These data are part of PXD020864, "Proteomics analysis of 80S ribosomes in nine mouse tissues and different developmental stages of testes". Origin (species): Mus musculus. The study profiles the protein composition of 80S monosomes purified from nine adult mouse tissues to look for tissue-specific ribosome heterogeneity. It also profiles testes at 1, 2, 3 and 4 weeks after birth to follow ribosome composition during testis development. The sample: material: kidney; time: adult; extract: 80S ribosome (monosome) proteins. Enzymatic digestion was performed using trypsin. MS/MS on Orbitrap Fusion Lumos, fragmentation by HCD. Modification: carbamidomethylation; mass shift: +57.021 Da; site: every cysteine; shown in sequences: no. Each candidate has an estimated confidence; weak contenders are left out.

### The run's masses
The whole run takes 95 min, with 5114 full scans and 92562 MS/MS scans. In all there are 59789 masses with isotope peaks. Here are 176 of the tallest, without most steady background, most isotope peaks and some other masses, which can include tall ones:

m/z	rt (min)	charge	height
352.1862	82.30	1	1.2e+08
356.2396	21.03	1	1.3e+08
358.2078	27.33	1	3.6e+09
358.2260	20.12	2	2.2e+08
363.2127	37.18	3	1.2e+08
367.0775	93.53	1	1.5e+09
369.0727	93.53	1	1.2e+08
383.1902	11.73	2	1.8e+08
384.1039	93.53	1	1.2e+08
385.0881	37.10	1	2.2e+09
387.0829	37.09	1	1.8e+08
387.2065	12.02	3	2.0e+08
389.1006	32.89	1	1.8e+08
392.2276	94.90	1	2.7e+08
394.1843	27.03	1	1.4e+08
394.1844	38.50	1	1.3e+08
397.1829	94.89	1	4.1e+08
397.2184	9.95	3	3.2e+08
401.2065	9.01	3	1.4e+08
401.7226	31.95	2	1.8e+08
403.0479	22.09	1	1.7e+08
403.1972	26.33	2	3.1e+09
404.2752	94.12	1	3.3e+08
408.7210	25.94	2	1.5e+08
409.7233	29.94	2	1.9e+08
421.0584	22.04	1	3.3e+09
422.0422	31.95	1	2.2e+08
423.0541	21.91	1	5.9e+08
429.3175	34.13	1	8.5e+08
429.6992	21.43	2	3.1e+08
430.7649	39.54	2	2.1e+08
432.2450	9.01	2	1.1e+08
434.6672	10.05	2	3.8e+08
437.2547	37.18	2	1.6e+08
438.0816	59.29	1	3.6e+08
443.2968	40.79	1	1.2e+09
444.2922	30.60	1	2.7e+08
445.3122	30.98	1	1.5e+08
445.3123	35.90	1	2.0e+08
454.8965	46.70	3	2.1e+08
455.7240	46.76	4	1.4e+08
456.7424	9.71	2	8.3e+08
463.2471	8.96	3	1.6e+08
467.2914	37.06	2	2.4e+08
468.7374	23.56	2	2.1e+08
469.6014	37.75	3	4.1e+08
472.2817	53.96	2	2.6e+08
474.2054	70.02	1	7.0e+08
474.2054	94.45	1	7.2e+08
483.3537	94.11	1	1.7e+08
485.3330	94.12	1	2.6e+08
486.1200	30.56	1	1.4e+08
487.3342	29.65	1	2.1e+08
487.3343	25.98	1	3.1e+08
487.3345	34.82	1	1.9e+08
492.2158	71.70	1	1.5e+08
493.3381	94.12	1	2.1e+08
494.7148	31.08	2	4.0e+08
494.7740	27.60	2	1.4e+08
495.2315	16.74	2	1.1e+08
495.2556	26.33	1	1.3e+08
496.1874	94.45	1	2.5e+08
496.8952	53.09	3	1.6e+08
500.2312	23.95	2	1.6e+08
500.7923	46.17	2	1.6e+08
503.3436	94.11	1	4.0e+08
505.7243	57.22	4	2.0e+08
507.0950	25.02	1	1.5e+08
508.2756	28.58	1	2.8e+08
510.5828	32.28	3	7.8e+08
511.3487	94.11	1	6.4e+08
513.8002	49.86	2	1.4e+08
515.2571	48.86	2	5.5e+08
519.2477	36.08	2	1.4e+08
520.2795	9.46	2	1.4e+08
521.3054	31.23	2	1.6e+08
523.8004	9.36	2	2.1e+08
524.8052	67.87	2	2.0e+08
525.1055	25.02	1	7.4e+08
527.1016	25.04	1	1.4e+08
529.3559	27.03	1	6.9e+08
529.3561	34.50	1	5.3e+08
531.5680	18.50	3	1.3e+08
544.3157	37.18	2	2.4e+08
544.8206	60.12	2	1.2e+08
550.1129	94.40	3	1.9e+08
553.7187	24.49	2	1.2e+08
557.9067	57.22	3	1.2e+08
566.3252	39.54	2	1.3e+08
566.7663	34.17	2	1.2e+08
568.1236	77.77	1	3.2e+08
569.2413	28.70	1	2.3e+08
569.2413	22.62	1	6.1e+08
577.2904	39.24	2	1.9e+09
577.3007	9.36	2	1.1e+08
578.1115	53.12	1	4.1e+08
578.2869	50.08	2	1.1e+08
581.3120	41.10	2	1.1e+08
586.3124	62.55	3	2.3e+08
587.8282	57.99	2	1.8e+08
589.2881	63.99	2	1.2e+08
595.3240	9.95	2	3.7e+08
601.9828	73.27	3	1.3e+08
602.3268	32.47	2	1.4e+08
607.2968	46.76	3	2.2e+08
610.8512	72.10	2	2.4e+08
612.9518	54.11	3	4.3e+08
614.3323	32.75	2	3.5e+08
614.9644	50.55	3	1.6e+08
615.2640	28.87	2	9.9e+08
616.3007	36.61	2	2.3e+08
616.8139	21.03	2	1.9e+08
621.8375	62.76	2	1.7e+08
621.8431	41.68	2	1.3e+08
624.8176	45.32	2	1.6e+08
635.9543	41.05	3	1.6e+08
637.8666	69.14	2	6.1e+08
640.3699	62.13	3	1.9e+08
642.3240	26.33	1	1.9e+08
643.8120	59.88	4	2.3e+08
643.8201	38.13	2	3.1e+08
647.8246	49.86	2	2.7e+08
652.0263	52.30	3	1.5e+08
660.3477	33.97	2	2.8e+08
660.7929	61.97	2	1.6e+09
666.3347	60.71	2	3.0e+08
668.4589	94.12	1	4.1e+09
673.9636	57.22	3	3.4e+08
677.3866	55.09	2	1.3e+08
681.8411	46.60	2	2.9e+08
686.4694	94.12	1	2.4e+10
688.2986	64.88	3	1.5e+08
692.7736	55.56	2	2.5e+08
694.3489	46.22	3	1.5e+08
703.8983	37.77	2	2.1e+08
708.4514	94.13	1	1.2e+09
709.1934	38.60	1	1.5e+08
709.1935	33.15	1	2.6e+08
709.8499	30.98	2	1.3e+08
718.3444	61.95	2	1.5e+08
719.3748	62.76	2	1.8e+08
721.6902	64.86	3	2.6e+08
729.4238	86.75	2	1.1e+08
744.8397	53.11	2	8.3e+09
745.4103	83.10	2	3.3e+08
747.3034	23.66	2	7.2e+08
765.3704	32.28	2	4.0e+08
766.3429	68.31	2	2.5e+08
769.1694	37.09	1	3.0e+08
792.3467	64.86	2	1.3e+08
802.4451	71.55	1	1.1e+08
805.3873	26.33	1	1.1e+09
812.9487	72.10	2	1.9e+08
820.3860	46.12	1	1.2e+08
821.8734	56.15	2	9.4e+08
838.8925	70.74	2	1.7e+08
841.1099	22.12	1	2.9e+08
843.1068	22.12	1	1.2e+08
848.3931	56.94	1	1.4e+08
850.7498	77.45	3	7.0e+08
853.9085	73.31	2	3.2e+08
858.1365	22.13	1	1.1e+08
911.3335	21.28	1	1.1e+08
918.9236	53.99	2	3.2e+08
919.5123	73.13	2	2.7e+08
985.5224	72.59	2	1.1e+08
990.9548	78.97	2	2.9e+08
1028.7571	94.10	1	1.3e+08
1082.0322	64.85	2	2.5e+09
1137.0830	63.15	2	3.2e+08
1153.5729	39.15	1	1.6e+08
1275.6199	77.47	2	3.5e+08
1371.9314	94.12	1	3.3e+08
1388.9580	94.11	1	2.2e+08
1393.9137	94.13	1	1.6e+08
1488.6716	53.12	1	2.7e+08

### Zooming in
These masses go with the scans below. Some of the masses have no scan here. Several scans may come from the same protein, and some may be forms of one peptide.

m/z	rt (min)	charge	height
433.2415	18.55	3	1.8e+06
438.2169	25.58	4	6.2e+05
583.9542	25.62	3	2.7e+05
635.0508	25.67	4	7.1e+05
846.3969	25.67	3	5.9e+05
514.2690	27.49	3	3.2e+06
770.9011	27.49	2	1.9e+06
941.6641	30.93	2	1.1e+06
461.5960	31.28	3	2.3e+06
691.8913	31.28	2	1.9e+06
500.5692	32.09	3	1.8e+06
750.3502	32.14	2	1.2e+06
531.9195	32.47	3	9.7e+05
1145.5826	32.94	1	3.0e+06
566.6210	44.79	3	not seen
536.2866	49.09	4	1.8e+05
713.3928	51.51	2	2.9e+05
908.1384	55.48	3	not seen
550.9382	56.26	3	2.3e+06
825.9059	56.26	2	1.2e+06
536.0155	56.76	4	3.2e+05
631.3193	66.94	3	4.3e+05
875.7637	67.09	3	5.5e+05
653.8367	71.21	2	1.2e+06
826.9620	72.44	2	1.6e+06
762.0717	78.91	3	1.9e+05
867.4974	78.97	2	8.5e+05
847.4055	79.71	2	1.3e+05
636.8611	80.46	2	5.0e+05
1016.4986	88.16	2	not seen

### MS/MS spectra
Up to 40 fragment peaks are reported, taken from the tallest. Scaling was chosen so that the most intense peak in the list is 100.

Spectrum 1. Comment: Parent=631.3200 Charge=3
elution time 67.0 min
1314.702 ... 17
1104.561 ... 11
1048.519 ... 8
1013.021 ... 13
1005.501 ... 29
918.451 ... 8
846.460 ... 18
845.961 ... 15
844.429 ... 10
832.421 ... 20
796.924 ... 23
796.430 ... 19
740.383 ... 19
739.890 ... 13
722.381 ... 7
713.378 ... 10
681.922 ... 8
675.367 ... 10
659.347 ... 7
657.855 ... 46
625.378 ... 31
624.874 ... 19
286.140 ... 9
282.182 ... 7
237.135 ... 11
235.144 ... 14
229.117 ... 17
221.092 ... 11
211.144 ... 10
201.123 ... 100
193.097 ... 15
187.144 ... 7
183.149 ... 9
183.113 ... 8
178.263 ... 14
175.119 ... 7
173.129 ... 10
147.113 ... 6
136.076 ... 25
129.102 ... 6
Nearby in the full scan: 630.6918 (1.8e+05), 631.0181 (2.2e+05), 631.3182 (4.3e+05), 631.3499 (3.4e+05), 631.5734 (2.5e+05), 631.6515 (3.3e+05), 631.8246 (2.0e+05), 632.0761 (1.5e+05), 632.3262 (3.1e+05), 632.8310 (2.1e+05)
Fragment matches: 129.102 y1-H2O; 136.076 immonium Y; 147.113 y1; 183.149 internal-PL-CO; 193.097 internal-GY-CO; 201.123 a2; 211.144 internal-PL; 221.092 internal-GY; 229.117 b2; 286.140 b3; 657.855 y11^2; 713.378 y12-H2O^2; 722.381 y12^2; 832.421 y14^2; 1005.501 y8; 1104.561 y9; 1314.702 y11
Proposed peptide: DLGYEPLVSWEEAKQK
Posterior probability: 99%
Next best: nothing close
Protein: 3 beta-hydroxysteroid dehydrogenase/Delta 5-->4-isomerase type 2 (Hsd3b2, P26149) (or a close relative)

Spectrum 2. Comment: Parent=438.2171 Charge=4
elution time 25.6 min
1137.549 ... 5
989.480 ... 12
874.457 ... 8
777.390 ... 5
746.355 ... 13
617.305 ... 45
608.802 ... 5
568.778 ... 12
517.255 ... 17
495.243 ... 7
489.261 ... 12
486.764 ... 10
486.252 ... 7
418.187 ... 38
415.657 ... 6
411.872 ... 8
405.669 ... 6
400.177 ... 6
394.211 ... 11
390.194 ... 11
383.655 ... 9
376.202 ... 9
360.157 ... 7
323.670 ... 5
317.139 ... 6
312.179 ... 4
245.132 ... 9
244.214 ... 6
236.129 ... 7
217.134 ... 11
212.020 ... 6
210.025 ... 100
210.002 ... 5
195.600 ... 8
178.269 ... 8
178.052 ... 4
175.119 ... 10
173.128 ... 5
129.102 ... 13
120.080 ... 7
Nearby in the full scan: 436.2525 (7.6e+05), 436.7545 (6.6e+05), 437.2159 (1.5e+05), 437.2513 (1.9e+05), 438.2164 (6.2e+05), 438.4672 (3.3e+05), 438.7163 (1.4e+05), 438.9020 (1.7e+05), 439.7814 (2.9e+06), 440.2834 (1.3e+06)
Fragment matches: 120.080 immonium F; 175.119 y1; 312.179 y2; 317.139 b2; 360.157 internal-PFD; 390.194 a3; 400.177 b3-H2O; 411.872 y10^3; 418.187 b3; 489.261 a4; 495.243 y8^2; 517.255 b4; 568.778 y9^2; 746.355 y6; 874.457 y7; 989.480 y8
Proposed peptide: RCTVPFDKETGFHR
Posterior probability: 99%
Next best: nothing close
Protein: SRA stem-loop-interacting RNA-binding protein, mitochondrial (Slirp, Q9D8T7)

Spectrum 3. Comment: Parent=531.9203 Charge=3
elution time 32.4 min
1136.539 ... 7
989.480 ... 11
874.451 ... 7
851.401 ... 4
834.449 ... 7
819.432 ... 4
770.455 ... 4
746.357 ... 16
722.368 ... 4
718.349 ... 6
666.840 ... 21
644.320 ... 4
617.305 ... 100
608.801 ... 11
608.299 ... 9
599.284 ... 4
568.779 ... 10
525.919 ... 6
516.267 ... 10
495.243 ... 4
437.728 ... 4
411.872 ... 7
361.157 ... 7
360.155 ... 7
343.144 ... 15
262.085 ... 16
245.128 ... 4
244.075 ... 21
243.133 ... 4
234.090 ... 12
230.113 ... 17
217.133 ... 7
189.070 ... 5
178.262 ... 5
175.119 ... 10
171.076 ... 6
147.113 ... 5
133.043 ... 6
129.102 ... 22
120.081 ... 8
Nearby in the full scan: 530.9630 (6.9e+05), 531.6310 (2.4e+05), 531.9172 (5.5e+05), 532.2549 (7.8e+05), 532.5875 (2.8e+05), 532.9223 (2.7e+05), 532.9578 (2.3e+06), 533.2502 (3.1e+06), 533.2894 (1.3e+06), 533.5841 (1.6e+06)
Compared with scan 2, this peptide measures about 156.10 Da lighter. The peaks in common include that scan's y1, y6, y7, y8, y8^2, y9^2 and y10^3. Moved by the same mass: that scan's b3 to 262.085 (b2 here), b4 to 361.157 (b3 here).
Fragment matches: 120.081 immonium F; 133.043 a1; 175.119 y1; 217.133 internal-PF-CO; 234.090 a2; 244.075 b2-H2O; 245.128 internal-PF; 262.085 b2; 343.144 b3-H2O; 360.155 internal-PFD; 361.157 b3; 411.872 y10^3; 437.728 y7^2; 495.243 y8^2; 516.267 y4; 525.919 p-H2O^3; 568.779 y9^2; 608.299 y10-H2O^2; 608.801 y10-H2O^2 13C; 666.840 y11^2; 746.357 y6; 874.451 y7; 989.480 y8; 1136.539 y9
Proposed peptide: CTVPFDKETGFHR
Posterior probability: 95%
Next best: nothing close
Protein: SRA stem-loop-interacting RNA-binding protein, mitochondrial (Slirp, Q9D8T7)

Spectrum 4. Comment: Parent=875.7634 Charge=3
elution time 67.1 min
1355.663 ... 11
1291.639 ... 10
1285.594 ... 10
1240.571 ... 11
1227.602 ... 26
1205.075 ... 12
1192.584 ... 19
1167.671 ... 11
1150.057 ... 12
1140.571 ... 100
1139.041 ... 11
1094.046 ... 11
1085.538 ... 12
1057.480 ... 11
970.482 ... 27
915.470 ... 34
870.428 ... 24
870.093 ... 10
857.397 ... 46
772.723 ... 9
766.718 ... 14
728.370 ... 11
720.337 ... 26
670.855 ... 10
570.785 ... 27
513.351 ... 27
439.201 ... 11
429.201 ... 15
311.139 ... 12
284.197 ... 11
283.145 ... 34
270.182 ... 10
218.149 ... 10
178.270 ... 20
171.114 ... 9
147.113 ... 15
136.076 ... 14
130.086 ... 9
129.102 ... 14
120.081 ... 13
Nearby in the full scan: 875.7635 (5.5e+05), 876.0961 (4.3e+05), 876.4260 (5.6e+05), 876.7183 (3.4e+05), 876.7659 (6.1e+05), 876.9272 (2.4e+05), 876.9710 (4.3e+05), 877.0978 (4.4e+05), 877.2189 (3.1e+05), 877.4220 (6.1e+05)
Fragment matches: 120.081 immonium F; 129.102 y1-H2O; 130.086 y1-NH3; 136.076 immonium Y; 147.113 y1; 171.114 internal-LG; 218.149 y2; 283.145 a2; 284.197 internal-LGL; 311.139 b2; 429.201 y7^2; 439.201 b3; 670.855 y12^2; 720.337 y6; 728.370 y13^2; 857.397 y7; 870.093 p-NH3^3; 870.428 p-NH3^3 13C; 970.482 y8; 1057.480 b8; 1085.538 y19-NH3^2; 1094.046 y19^2; 1139.041 b19^2; 1140.571 y10; 1285.594 b10
Proposed peptide: FYQNNKDFIDSLGLLHEQNMAK
Posterior probability: 99%
Next best: nothing close
Protein: Eukaryotic translation initiation factor 3 subunit M (Eif3m, Q99JX4)

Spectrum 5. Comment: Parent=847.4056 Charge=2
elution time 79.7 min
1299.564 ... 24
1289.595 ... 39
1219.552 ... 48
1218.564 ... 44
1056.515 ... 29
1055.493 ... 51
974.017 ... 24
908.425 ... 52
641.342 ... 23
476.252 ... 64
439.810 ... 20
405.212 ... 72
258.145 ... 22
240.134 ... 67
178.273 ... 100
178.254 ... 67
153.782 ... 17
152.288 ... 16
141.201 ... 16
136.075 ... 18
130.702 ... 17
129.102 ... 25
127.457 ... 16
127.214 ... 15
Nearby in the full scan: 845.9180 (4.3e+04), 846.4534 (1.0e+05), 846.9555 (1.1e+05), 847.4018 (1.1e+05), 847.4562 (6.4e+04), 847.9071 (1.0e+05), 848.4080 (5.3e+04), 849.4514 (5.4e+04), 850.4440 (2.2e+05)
Fragment matches: 129.102 y1-H2O; 136.075 immonium Y; 240.134 b2-H2O; 258.145 b2; 405.212 b3; 476.252 b4; 908.425 y9; 1055.493 y10; 1218.564 y11; 1289.595 y12
Proposed peptide: [+43.0058]-TIFAYFSGSKDTEGK
Posterior probability: 40%
Next best: something unlisted - 60%
Protein: Thioredoxin domain-containing protein 17 (Txndc17, Q9CQM5), if the peptide is right

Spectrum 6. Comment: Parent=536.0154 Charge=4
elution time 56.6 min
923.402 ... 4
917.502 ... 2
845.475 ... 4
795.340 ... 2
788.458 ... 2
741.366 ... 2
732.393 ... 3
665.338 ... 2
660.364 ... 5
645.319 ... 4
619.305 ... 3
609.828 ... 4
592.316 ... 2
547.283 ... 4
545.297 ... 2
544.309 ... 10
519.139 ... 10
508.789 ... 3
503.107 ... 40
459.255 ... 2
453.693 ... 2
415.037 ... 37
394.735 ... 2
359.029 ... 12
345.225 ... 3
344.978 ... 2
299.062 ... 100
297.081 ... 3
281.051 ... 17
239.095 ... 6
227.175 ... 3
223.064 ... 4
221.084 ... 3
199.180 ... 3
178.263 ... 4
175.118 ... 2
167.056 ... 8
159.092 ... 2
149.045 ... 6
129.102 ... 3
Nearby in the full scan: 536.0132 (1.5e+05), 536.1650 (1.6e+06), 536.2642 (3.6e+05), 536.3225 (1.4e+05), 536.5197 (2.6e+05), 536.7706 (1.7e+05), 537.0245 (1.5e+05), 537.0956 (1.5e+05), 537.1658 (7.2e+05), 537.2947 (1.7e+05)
Fragment matches: 159.092 immonium W; 175.118 y1; 345.225 y3; 394.735 y7^2; 453.693 b7-NH3^2; 459.255 y8^2; 508.789 y9^2; 544.309 y10^2; 547.283 y5; 609.828 y11^2; 660.364 y6; 665.338 y12-NH3^2; 788.458 y7; 795.340 b6; 917.502 y8; 923.402 b7
Proposed peptide: WLHNEDQMAVEKLSDGIR
Posterior probability: 90%
Next best: nothing close
Protein: Transaldolase (Taldo1, Q93092)

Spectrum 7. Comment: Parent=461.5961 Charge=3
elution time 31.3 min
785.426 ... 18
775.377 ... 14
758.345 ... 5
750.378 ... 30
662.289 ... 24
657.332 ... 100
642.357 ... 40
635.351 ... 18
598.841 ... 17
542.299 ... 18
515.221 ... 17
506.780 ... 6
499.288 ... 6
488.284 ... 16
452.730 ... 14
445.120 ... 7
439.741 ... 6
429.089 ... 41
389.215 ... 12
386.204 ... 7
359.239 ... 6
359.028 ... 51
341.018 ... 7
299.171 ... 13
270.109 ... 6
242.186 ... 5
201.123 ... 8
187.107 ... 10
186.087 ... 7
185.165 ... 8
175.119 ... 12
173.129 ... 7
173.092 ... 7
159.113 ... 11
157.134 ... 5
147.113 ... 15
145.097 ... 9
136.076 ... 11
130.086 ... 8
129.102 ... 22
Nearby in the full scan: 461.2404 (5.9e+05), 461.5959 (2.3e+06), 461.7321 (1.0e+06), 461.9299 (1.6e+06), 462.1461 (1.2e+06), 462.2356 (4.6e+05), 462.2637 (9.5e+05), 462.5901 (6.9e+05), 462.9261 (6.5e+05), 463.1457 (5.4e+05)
Fragment matches: 159.113 a2; 175.119 y1; 187.107 b2; 299.171 internal-LAN; 386.204 internal-SLAN; 506.780 y9^2; 542.299 y10^2; 598.841 y11^2; 642.357 y12^2; 657.332 y6; 785.426 y7
Proposed peptide: VSLANLKPSPNSR
Posterior probability: 99%
Next best: nothing close
Protein: Large ribosomal subunit protein uL15m (Mrpl15, Q9CPR5)
Probable second peptide in the scan: ATDFVVDR, 2+, precursor 461.73. Ions: 173.092 b2; 389.215 y3; 488.284 y4; 635.351 y5; 750.378 y6

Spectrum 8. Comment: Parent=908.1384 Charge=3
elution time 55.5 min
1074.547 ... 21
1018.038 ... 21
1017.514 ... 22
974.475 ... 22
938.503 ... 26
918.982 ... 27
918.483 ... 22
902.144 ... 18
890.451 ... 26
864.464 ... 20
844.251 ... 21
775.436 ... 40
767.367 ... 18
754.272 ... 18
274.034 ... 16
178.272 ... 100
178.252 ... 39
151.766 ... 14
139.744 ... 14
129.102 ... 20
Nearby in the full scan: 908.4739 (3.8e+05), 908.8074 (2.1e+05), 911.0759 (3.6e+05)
Fragment matches: 129.102 y1-H2O; 775.436 y7; 902.144 p-H2O^3; 918.483 y17^2; 918.982 y17^2 13C; 938.503 y8; 974.475 b18^2; 1017.514 y19^2; 1074.547 y20^2
Proposed peptide: SPVYKNPTPGSSELAQKYPGFIDVK
Posterior probability: 60%
Next best: something unlisted - 40%
Protein: Arylacetamide deacetylase (Aadac, Q99PG0), if the peptide is right

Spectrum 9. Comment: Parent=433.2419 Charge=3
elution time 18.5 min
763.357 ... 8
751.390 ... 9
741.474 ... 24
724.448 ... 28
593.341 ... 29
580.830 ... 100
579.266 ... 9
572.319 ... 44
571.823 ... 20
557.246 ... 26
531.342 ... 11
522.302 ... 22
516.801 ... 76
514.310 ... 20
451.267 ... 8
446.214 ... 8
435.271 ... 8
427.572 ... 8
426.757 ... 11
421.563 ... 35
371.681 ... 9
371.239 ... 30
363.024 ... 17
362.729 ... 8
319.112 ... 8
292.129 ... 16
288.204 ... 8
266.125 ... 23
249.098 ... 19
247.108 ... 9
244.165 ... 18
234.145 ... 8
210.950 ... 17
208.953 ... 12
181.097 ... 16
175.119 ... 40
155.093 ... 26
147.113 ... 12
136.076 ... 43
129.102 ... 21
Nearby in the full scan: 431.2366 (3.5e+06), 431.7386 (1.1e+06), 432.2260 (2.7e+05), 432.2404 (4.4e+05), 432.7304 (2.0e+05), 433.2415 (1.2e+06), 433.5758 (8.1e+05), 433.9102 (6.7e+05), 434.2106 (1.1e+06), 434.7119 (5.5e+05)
Fragment matches: 136.076 immonium Y; 175.119 y1; 249.098 b2-NH3; 266.125 b2; 292.129 internal-QY; 362.729 y6-NH3^2; 371.239 y6^2; 426.757 y7-NH3^2; 435.271 y7^2; 514.310 y4-NH3; 516.801 y8^2; 557.246 b4; 571.823 y9-H2O^2; 572.319 y9-NH3^2; 580.830 y9^2; 724.448 y6-NH3; 741.474 y6
Proposed peptide: HQYQPLSLRR
Posterior probability: 99%
Next best: nothing close
Protein: Large ribosomal subunit protein uL15m (Mrpl15, Q9CPR5)

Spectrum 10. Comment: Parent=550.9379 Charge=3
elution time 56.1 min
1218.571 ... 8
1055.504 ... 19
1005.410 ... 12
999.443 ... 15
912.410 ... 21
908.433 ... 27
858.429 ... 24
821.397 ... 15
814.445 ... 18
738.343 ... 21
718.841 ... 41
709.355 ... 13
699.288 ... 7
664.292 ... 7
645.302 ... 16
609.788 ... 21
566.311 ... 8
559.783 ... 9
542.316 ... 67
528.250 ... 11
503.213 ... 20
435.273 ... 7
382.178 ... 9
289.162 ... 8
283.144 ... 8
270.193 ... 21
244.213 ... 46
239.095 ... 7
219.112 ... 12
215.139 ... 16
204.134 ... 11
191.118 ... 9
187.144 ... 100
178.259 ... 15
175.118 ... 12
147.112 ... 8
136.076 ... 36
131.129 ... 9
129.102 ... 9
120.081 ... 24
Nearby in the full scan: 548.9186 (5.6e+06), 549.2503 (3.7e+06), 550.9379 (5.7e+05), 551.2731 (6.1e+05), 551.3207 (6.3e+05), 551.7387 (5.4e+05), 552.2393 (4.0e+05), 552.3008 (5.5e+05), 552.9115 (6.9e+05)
Fragment matches: 120.081 immonium F; 129.102 y1-H2O; 136.076 immonium Y; 147.112 y1; 187.144 a2; 191.118 internal-FA-CO; 204.134 y2; 215.139 b2; 219.112 internal-FA; 382.178 internal-FAY; 528.250 y10^2; 609.788 y11^2; 645.302 y12^2; 718.841 y13^2; 821.397 y8; 908.433 y9; 1055.504 y10; 1218.571 y11
Proposed peptide: TIFAYFSGSKDTEGK
Posterior probability: 99%
Next best: nothing close
Protein: Thioredoxin domain-containing protein 17 (Txndc17, Q9CQM5)

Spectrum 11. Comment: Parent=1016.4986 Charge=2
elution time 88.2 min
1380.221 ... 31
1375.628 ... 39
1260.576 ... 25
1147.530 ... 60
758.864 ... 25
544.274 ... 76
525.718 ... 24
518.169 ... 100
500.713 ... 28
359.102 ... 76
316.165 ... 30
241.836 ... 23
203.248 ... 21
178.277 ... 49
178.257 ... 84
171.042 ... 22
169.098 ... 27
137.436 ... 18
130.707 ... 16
Fragment matches: 316.165 internal-PAF; 544.274 b5; 1147.530 y10; 1375.628 y12
Proposed peptide: [+42.0106]-SVPAFIDISEEDQAAELR
Posterior probability: 60%
Next best: something unlisted - 40%
Protein: Eukaryotic translation initiation factor 3 subunit M (Eif3m, Q99JX4), if the peptide is right

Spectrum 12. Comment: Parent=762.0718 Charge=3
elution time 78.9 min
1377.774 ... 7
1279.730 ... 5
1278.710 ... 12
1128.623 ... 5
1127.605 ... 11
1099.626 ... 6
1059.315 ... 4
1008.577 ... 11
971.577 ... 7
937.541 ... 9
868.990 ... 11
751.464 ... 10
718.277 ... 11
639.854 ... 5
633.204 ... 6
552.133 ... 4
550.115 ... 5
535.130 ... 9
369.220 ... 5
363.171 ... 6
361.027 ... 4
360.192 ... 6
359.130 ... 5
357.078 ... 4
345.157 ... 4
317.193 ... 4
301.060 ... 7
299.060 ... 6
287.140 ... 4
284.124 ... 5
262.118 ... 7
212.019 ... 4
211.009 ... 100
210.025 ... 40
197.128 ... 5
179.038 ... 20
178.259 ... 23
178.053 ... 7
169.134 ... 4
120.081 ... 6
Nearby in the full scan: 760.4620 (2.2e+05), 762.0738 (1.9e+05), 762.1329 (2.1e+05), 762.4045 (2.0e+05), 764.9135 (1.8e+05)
Fragment matches: 120.081 immonium F; 262.118 b2; 317.193 y3; 345.157 b3-H2O; 360.192 internal-PVY; 363.171 b3; 639.854 y12^2; 751.464 y7; 868.990 y16^2; 937.541 y8; 1008.577 y9; 1278.710 y12; 1377.774 y13
Proposed peptide: FNTANPVYVGNVAWAHILAAR
Posterior probability: 90%
Next best: nothing close
Protein: 3 beta-hydroxysteroid dehydrogenase/Delta 5-->4-isomerase type 2 (Hsd3b2, P26149)

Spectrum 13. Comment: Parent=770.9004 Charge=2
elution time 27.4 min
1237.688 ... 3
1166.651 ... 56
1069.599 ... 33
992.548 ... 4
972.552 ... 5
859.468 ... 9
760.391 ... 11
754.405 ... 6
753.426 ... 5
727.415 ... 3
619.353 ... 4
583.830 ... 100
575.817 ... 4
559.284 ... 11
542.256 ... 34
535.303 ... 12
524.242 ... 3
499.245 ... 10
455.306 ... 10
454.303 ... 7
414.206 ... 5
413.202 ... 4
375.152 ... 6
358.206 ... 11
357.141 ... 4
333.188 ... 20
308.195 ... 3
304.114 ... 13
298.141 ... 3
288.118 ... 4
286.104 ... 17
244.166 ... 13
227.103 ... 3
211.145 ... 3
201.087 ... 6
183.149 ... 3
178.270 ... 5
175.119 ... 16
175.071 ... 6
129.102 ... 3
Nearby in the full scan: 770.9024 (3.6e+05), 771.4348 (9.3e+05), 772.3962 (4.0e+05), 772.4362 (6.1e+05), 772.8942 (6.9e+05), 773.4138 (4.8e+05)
Fragment matches: 175.071 b2; 175.119 y1; 183.149 internal-PL-CO; 201.087 internal-EA; 211.145 internal-PL; 286.104 b3-H2O; 288.118 internal-SEA; 298.141 internal-EAP; 304.114 b3; 308.195 internal-PPL; 357.141 b4-H2O; 375.152 b4; 535.303 y9^2; 583.830 y10^2; 619.353 y11^2; 760.391 y6; 859.468 y7; 972.552 y8; 1069.599 y9; 1166.651 y10; 1237.688 y11
Proposed peptide: SSEAPPLVNEDVKR
Posterior probability: 99%
Next best: nothing close
Protein: Dolichyl-diphosphooligosaccharide--protein glycosyltransferase subunit 1 (Rpn1, Q91YQ5)

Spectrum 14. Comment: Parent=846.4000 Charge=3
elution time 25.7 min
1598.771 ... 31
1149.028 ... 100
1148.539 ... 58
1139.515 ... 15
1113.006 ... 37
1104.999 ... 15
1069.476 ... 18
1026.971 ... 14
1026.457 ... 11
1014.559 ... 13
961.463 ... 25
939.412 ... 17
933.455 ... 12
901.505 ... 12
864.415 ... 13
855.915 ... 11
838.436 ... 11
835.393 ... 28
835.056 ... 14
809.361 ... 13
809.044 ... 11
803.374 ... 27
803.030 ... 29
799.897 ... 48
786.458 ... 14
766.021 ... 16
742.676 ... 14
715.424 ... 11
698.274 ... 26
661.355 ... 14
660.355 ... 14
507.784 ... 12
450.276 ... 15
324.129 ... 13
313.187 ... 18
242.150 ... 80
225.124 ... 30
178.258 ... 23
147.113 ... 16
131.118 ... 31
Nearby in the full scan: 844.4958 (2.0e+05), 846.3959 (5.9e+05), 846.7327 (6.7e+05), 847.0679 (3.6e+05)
Fragment matches: 147.113 y1; 225.124 b2-NH3; 242.150 b2; 313.187 b3; 324.129 internal-EGH; 450.276 y8^2; 507.784 y9^2; 715.424 y6; 766.021 y21^3; 786.458 y7; 799.897 y14^2; 855.915 y15-NH3^2; 864.415 y15^2; 939.412 b9; 961.463 y17^2; 1014.559 y9; 1069.476 y19^2; 1113.006 y20^2; 1139.515 y21-H2O^2; 1148.539 y21^2; 1598.771 y14
Proposed peptide: LQASSEGHEPQEDDDLAQRGQVK
Posterior probability: 99%
Next best: nothing close
Protein: Small ribosomal subunit protein mS23 (Mrps23, Q8VE22)

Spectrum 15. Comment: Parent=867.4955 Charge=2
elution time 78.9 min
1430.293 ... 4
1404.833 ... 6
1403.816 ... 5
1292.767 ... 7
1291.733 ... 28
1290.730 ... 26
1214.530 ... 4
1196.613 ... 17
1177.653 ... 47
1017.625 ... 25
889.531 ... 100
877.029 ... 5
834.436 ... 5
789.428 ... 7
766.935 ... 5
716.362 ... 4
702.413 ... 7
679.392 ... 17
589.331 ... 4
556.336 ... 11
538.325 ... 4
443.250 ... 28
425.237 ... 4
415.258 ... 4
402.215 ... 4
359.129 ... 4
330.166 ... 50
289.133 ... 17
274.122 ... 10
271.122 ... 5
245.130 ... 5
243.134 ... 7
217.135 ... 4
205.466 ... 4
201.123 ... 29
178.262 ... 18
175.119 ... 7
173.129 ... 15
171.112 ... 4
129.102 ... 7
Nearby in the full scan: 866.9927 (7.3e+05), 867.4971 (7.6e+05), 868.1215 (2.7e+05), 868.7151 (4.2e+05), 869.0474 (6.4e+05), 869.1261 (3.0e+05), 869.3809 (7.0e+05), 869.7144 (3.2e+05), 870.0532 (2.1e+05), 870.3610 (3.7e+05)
Fragment matches: 173.129 a2; 175.119 y1; 201.123 b2; 217.135 internal-PF-CO; 243.134 internal-LE; 245.130 internal-PF; 274.122 internal-LC; 289.133 internal-CK; 330.166 b3; 402.215 internal-LCK; 415.258 a4; 425.237 b4-H2O; 443.250 b4; 538.325 b5-H2O; 556.336 b5; 589.331 y9^2; 679.392 y5; 702.413 y11^2; 716.362 b6; 766.935 y12^2; 889.531 y7; 1017.625 y8; 1177.653 y9; 1290.730 y10; 1291.733 y10 13C; 1403.816 y11
Proposed peptide: SLEILCKPIPFFLR at M+1
Posterior probability: 99%
Next best: nothing close
Protein: Large ribosomal subunit protein uL15m (Mrpl15, Q9CPR5)

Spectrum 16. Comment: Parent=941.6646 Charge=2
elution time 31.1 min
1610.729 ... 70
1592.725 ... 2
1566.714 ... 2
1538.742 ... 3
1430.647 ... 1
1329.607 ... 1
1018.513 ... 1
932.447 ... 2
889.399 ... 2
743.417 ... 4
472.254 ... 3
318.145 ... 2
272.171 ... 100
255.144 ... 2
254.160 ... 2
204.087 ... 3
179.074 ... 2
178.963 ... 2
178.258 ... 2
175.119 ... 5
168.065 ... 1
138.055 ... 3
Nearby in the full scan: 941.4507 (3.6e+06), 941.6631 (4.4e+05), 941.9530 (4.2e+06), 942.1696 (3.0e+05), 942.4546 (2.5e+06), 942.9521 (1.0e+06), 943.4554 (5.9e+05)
Fragment matches: no ion series assigned
Proposed peptide: unknown

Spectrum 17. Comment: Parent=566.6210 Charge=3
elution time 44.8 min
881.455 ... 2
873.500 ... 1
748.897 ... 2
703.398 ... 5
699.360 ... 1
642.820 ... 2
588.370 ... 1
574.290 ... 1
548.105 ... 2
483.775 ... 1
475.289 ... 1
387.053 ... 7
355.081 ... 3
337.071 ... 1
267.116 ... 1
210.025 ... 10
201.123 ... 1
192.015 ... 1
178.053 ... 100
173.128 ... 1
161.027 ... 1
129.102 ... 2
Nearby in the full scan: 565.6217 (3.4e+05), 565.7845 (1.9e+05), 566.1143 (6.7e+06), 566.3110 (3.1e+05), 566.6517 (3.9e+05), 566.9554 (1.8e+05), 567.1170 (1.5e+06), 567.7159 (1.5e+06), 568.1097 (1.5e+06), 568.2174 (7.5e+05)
Fragment matches: no ion series assigned
Proposed peptide: QMQLFHLSVSSQHR
Posterior probability: 60%
Next best: something unlisted - 40%
Protein: Probable N-acetyltransferase family 8 member 5 (Nat8f5, Q9QXS8), if the peptide is right

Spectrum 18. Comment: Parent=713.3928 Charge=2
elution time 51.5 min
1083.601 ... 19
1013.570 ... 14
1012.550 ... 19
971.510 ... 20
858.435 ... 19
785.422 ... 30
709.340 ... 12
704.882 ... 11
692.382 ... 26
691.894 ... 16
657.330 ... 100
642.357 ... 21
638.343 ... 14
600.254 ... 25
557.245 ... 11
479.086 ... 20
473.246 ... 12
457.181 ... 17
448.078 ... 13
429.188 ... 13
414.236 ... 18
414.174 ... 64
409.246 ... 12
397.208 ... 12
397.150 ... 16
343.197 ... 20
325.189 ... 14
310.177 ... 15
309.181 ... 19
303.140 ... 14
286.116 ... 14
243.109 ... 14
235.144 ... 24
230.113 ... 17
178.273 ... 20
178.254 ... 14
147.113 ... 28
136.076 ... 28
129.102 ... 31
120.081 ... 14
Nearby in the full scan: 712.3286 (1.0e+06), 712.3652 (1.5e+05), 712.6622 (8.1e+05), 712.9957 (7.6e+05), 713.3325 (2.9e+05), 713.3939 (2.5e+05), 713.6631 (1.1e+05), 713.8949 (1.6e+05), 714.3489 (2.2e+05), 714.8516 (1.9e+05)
Compared with scan 7, this peptide measures about 43.00 Da heavier. Shared peaks include that scan's y6, y7 and y12^2. Shifted by that mass: that scan's b2 to 230.113.
Fragment matches: 230.113 b2; 325.189 b3-H2O; 343.197 b3; 414.236 b4; 473.246 y4; 642.357 y12^2; 657.330 y6; 704.882 p-NH3^2; 785.422 y7; 1012.550 y9
Proposed peptide: [+43.0058]-VSLANLKPSPNSR
Posterior probability: 85%
Next best: something unlisted - 15%
Protein: Large ribosomal subunit protein uL15m (Mrpl15, Q9CPR5)

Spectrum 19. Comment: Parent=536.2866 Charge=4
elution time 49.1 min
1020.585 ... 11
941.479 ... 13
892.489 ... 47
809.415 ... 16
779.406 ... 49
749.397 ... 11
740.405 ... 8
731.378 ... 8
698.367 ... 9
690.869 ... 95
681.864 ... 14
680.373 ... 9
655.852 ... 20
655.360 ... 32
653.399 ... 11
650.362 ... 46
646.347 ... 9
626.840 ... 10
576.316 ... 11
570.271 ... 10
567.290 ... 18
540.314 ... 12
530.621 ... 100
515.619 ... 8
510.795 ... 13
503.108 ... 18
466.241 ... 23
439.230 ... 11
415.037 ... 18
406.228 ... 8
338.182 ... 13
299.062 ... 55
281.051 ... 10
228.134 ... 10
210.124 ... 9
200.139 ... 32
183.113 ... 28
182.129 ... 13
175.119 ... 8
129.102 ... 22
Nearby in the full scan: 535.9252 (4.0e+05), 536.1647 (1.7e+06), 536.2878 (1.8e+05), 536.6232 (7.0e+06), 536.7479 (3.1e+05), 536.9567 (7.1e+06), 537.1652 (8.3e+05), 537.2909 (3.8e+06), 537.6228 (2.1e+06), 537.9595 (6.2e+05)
Fragment matches: no ion series assigned
Proposed peptide: no peptide assigned
Part of the spectrum fits: QVAGTMKLELAQYR, 3+, precursor 536.62. Ions: 175.119 y1; 228.134 b2; 338.182 y2; 466.241 y3; 650.362 y5; 779.406 y6; 892.489 y7; 1020.585 y8

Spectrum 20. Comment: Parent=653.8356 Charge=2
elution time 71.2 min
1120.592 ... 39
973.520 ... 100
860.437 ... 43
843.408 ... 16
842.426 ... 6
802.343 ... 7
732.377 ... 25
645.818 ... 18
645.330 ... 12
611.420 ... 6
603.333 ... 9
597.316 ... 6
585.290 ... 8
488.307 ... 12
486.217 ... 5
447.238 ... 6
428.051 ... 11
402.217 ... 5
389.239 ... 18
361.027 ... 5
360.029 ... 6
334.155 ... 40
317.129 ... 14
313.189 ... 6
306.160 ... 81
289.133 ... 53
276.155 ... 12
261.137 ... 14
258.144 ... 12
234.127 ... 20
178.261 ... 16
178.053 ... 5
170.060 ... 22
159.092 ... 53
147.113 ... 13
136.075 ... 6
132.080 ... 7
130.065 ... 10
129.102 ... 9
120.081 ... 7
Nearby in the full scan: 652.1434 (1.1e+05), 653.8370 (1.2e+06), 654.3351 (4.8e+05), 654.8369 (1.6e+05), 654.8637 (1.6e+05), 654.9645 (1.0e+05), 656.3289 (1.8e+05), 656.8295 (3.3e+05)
Fragment matches: 120.081 immonium F; 129.102 y1-H2O; 147.113 y1; 159.092 immonium W; 258.144 y2-H2O; 276.155 y2; 306.160 a2; 334.155 b2; 389.239 y3; 447.238 b3; 486.217 internal-LQED; 488.307 y4; 603.333 y5; 645.330 p-NH3^2; 732.377 y6; 802.343 b6-NH3; 842.426 y7-H2O; 843.408 y7-NH3; 860.437 y7; 973.520 y8; 1120.592 y9
Proposed peptide: WFLQEDVLEK
Posterior probability: 99%
Next best: nothing close
Protein: Arylacetamide deacetylase (Aadac, Q99PG0)

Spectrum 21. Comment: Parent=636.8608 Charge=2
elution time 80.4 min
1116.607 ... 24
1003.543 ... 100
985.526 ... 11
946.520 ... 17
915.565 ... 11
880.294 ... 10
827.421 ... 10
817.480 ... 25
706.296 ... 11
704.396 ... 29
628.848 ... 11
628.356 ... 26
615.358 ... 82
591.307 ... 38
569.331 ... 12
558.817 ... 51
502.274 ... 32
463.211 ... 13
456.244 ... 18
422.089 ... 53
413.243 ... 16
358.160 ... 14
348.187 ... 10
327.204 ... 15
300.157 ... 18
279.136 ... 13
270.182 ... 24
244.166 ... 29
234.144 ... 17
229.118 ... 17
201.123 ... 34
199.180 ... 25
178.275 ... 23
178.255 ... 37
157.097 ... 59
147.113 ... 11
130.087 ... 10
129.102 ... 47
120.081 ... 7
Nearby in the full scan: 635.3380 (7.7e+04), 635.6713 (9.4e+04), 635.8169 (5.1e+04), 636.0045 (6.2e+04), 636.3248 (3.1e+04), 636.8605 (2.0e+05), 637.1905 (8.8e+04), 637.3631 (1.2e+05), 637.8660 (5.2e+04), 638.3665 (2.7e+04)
Fragment matches: 129.102 a1; 130.087 y1-NH3; 147.113 y1; 157.097 b1; 234.144 y2; 270.182 b2; 300.157 internal-LGE; 327.204 b3; 348.187 y3; 413.243 internal-LGEL; 456.244 b4; 463.211 y4; 502.274 y9^2; 558.817 y10^2; 569.331 b5; 591.307 y5; 628.356 p-NH3^2; 704.396 y6; 817.480 y7; 946.520 y8; 985.526 y9-H2O; 1003.543 y9
Proposed peptide: [+43.0058]-LLGELLKDNSK
Posterior probability: 90%
Next best: nothing close
Protein: Transaldolase (Taldo1, Q93092)

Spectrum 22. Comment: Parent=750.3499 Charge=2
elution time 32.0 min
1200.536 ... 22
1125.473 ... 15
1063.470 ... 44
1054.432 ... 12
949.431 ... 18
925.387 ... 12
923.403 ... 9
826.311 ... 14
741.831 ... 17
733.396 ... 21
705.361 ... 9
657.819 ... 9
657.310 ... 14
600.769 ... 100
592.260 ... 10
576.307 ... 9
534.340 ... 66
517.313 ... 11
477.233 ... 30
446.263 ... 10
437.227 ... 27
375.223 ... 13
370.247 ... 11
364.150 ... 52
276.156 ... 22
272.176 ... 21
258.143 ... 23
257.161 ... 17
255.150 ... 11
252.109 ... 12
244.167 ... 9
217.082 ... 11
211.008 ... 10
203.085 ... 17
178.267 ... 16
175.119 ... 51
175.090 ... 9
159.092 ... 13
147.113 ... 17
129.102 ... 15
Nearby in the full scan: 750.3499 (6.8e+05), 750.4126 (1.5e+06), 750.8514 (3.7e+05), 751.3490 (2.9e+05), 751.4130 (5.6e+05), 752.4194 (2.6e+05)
Compared with scan 6, the neutral mass is about 641.35 Da lighter. Recurring here: scan 6's b7. Moved by the same mass: scan 6's y7 to 147.113 (y1 here), y8 to 276.156 (y2 here).
Fragment matches: 129.102 y1-H2O; 147.113 y1; 159.092 immonium W; 175.090 internal-MA-CO; 203.085 internal-MA; 252.109 internal-HN; 258.143 y2-H2O; 272.176 a2; 276.156 y2; 375.223 y3; 437.227 b3; 446.263 y4; 592.260 y10-NH3^2; 600.769 y10^2; 657.310 y11^2; 705.361 y6; 741.831 p-NH3^2; 923.403 b7; 949.431 y8; 1054.432 b8; 1063.470 y9; 1125.473 b9; 1200.536 y10
Proposed peptide: WLHNEDQMAVEK
Posterior probability: 99%
Next best: nothing close
Protein: Transaldolase (Taldo1, Q93092)

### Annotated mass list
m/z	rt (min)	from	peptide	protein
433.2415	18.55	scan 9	HQYQPLSLRR	Mrpl15
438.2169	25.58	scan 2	RCTVPFDKETGFHR	Slirp
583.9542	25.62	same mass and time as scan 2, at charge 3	RCTVPFDKETGFHR	Slirp
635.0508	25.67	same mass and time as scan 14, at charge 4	LQASSEGHEPQEDDDLAQRGQVK	Mrps23
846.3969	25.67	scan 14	LQASSEGHEPQEDDDLAQRGQVK	Mrps23
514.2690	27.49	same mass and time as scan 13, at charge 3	SSEAPPLVNEDVKR	Rpn1
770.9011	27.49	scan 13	SSEAPPLVNEDVKR	Rpn1
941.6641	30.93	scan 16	no label	-
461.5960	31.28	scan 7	VSLANLKPSPNSR	Mrpl15
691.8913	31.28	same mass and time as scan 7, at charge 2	VSLANLKPSPNSR	Mrpl15
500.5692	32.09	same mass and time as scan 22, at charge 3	WLHNEDQMAVEK	Taldo1
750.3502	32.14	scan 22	WLHNEDQMAVEK	Taldo1
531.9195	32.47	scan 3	CTVPFDKETGFHR	Slirp
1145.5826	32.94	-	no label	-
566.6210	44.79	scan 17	QMQLFHLSVSSQHR (uncertain)	Nat8f5, if the peptide is right
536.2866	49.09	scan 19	no label	-
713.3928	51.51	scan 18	[+43.0058]-VSLANLKPSPNSR	Mrpl15
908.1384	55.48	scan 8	SPVYKNPTPGSSELAQKYPGFIDVK (uncertain)	Aadac, if the peptide is right
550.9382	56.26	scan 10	TIFAYFSGSKDTEGK	Txndc17
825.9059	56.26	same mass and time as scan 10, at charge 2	TIFAYFSGSKDTEGK	Txndc17
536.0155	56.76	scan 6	WLHNEDQMAVEKLSDGIR	Taldo1
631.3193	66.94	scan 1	DLGYEPLVSWEEAKQK	Hsd3b2 (or a close relative)
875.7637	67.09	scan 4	FYQNNKDFIDSLGLLHEQNMAK	Eif3m
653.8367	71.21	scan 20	WFLQEDVLEK	Aadac
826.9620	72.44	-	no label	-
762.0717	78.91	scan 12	FNTANPVYVGNVAWAHILAAR	Hsd3b2
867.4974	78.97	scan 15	SLEILCKPIPFFLR at M+1	Mrpl15
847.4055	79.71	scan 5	[+43.0058]-TIFAYFSGSKDTEGK (only a guess)	Txndc17, if the peptide is right
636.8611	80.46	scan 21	[+43.0058]-LLGELLKDNSK	Taldo1
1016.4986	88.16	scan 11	[+42.0106]-SVPAFIDISEEDQAAELR (uncertain)	Eif3m, if the peptide is right

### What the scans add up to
- Scans 1 and 12: 2 peptides of 3 beta-hydroxysteroid dehydrogenase/Delta 5-->4-isomerase type 2 (Hsd3b2, P26149). These scans cover residues 218-238 and 337-352 of its 373 residues. 1 of the peptides could also come from a close relative.
- Scans 2 and 3: 2 peptides of SRA stem-loop-interacting RNA-binding protein, mitochondrial (Slirp, Q9D8T7). These scans cover residues 47-60 of its 112 residues.
- Scans 6, 21 and 22: 3 peptides of Transaldolase (Taldo1, Q93092). These scans cover residues 259-269 and 296-313 of its 337 residues.
- Scans 7, 9, 15 and 18: 3 peptides of Large ribosomal subunit protein uL15m (Mrpl15, Q9CPR5). These scans cover residues 21-33, 90-99 and 182-195 of its 295 residues.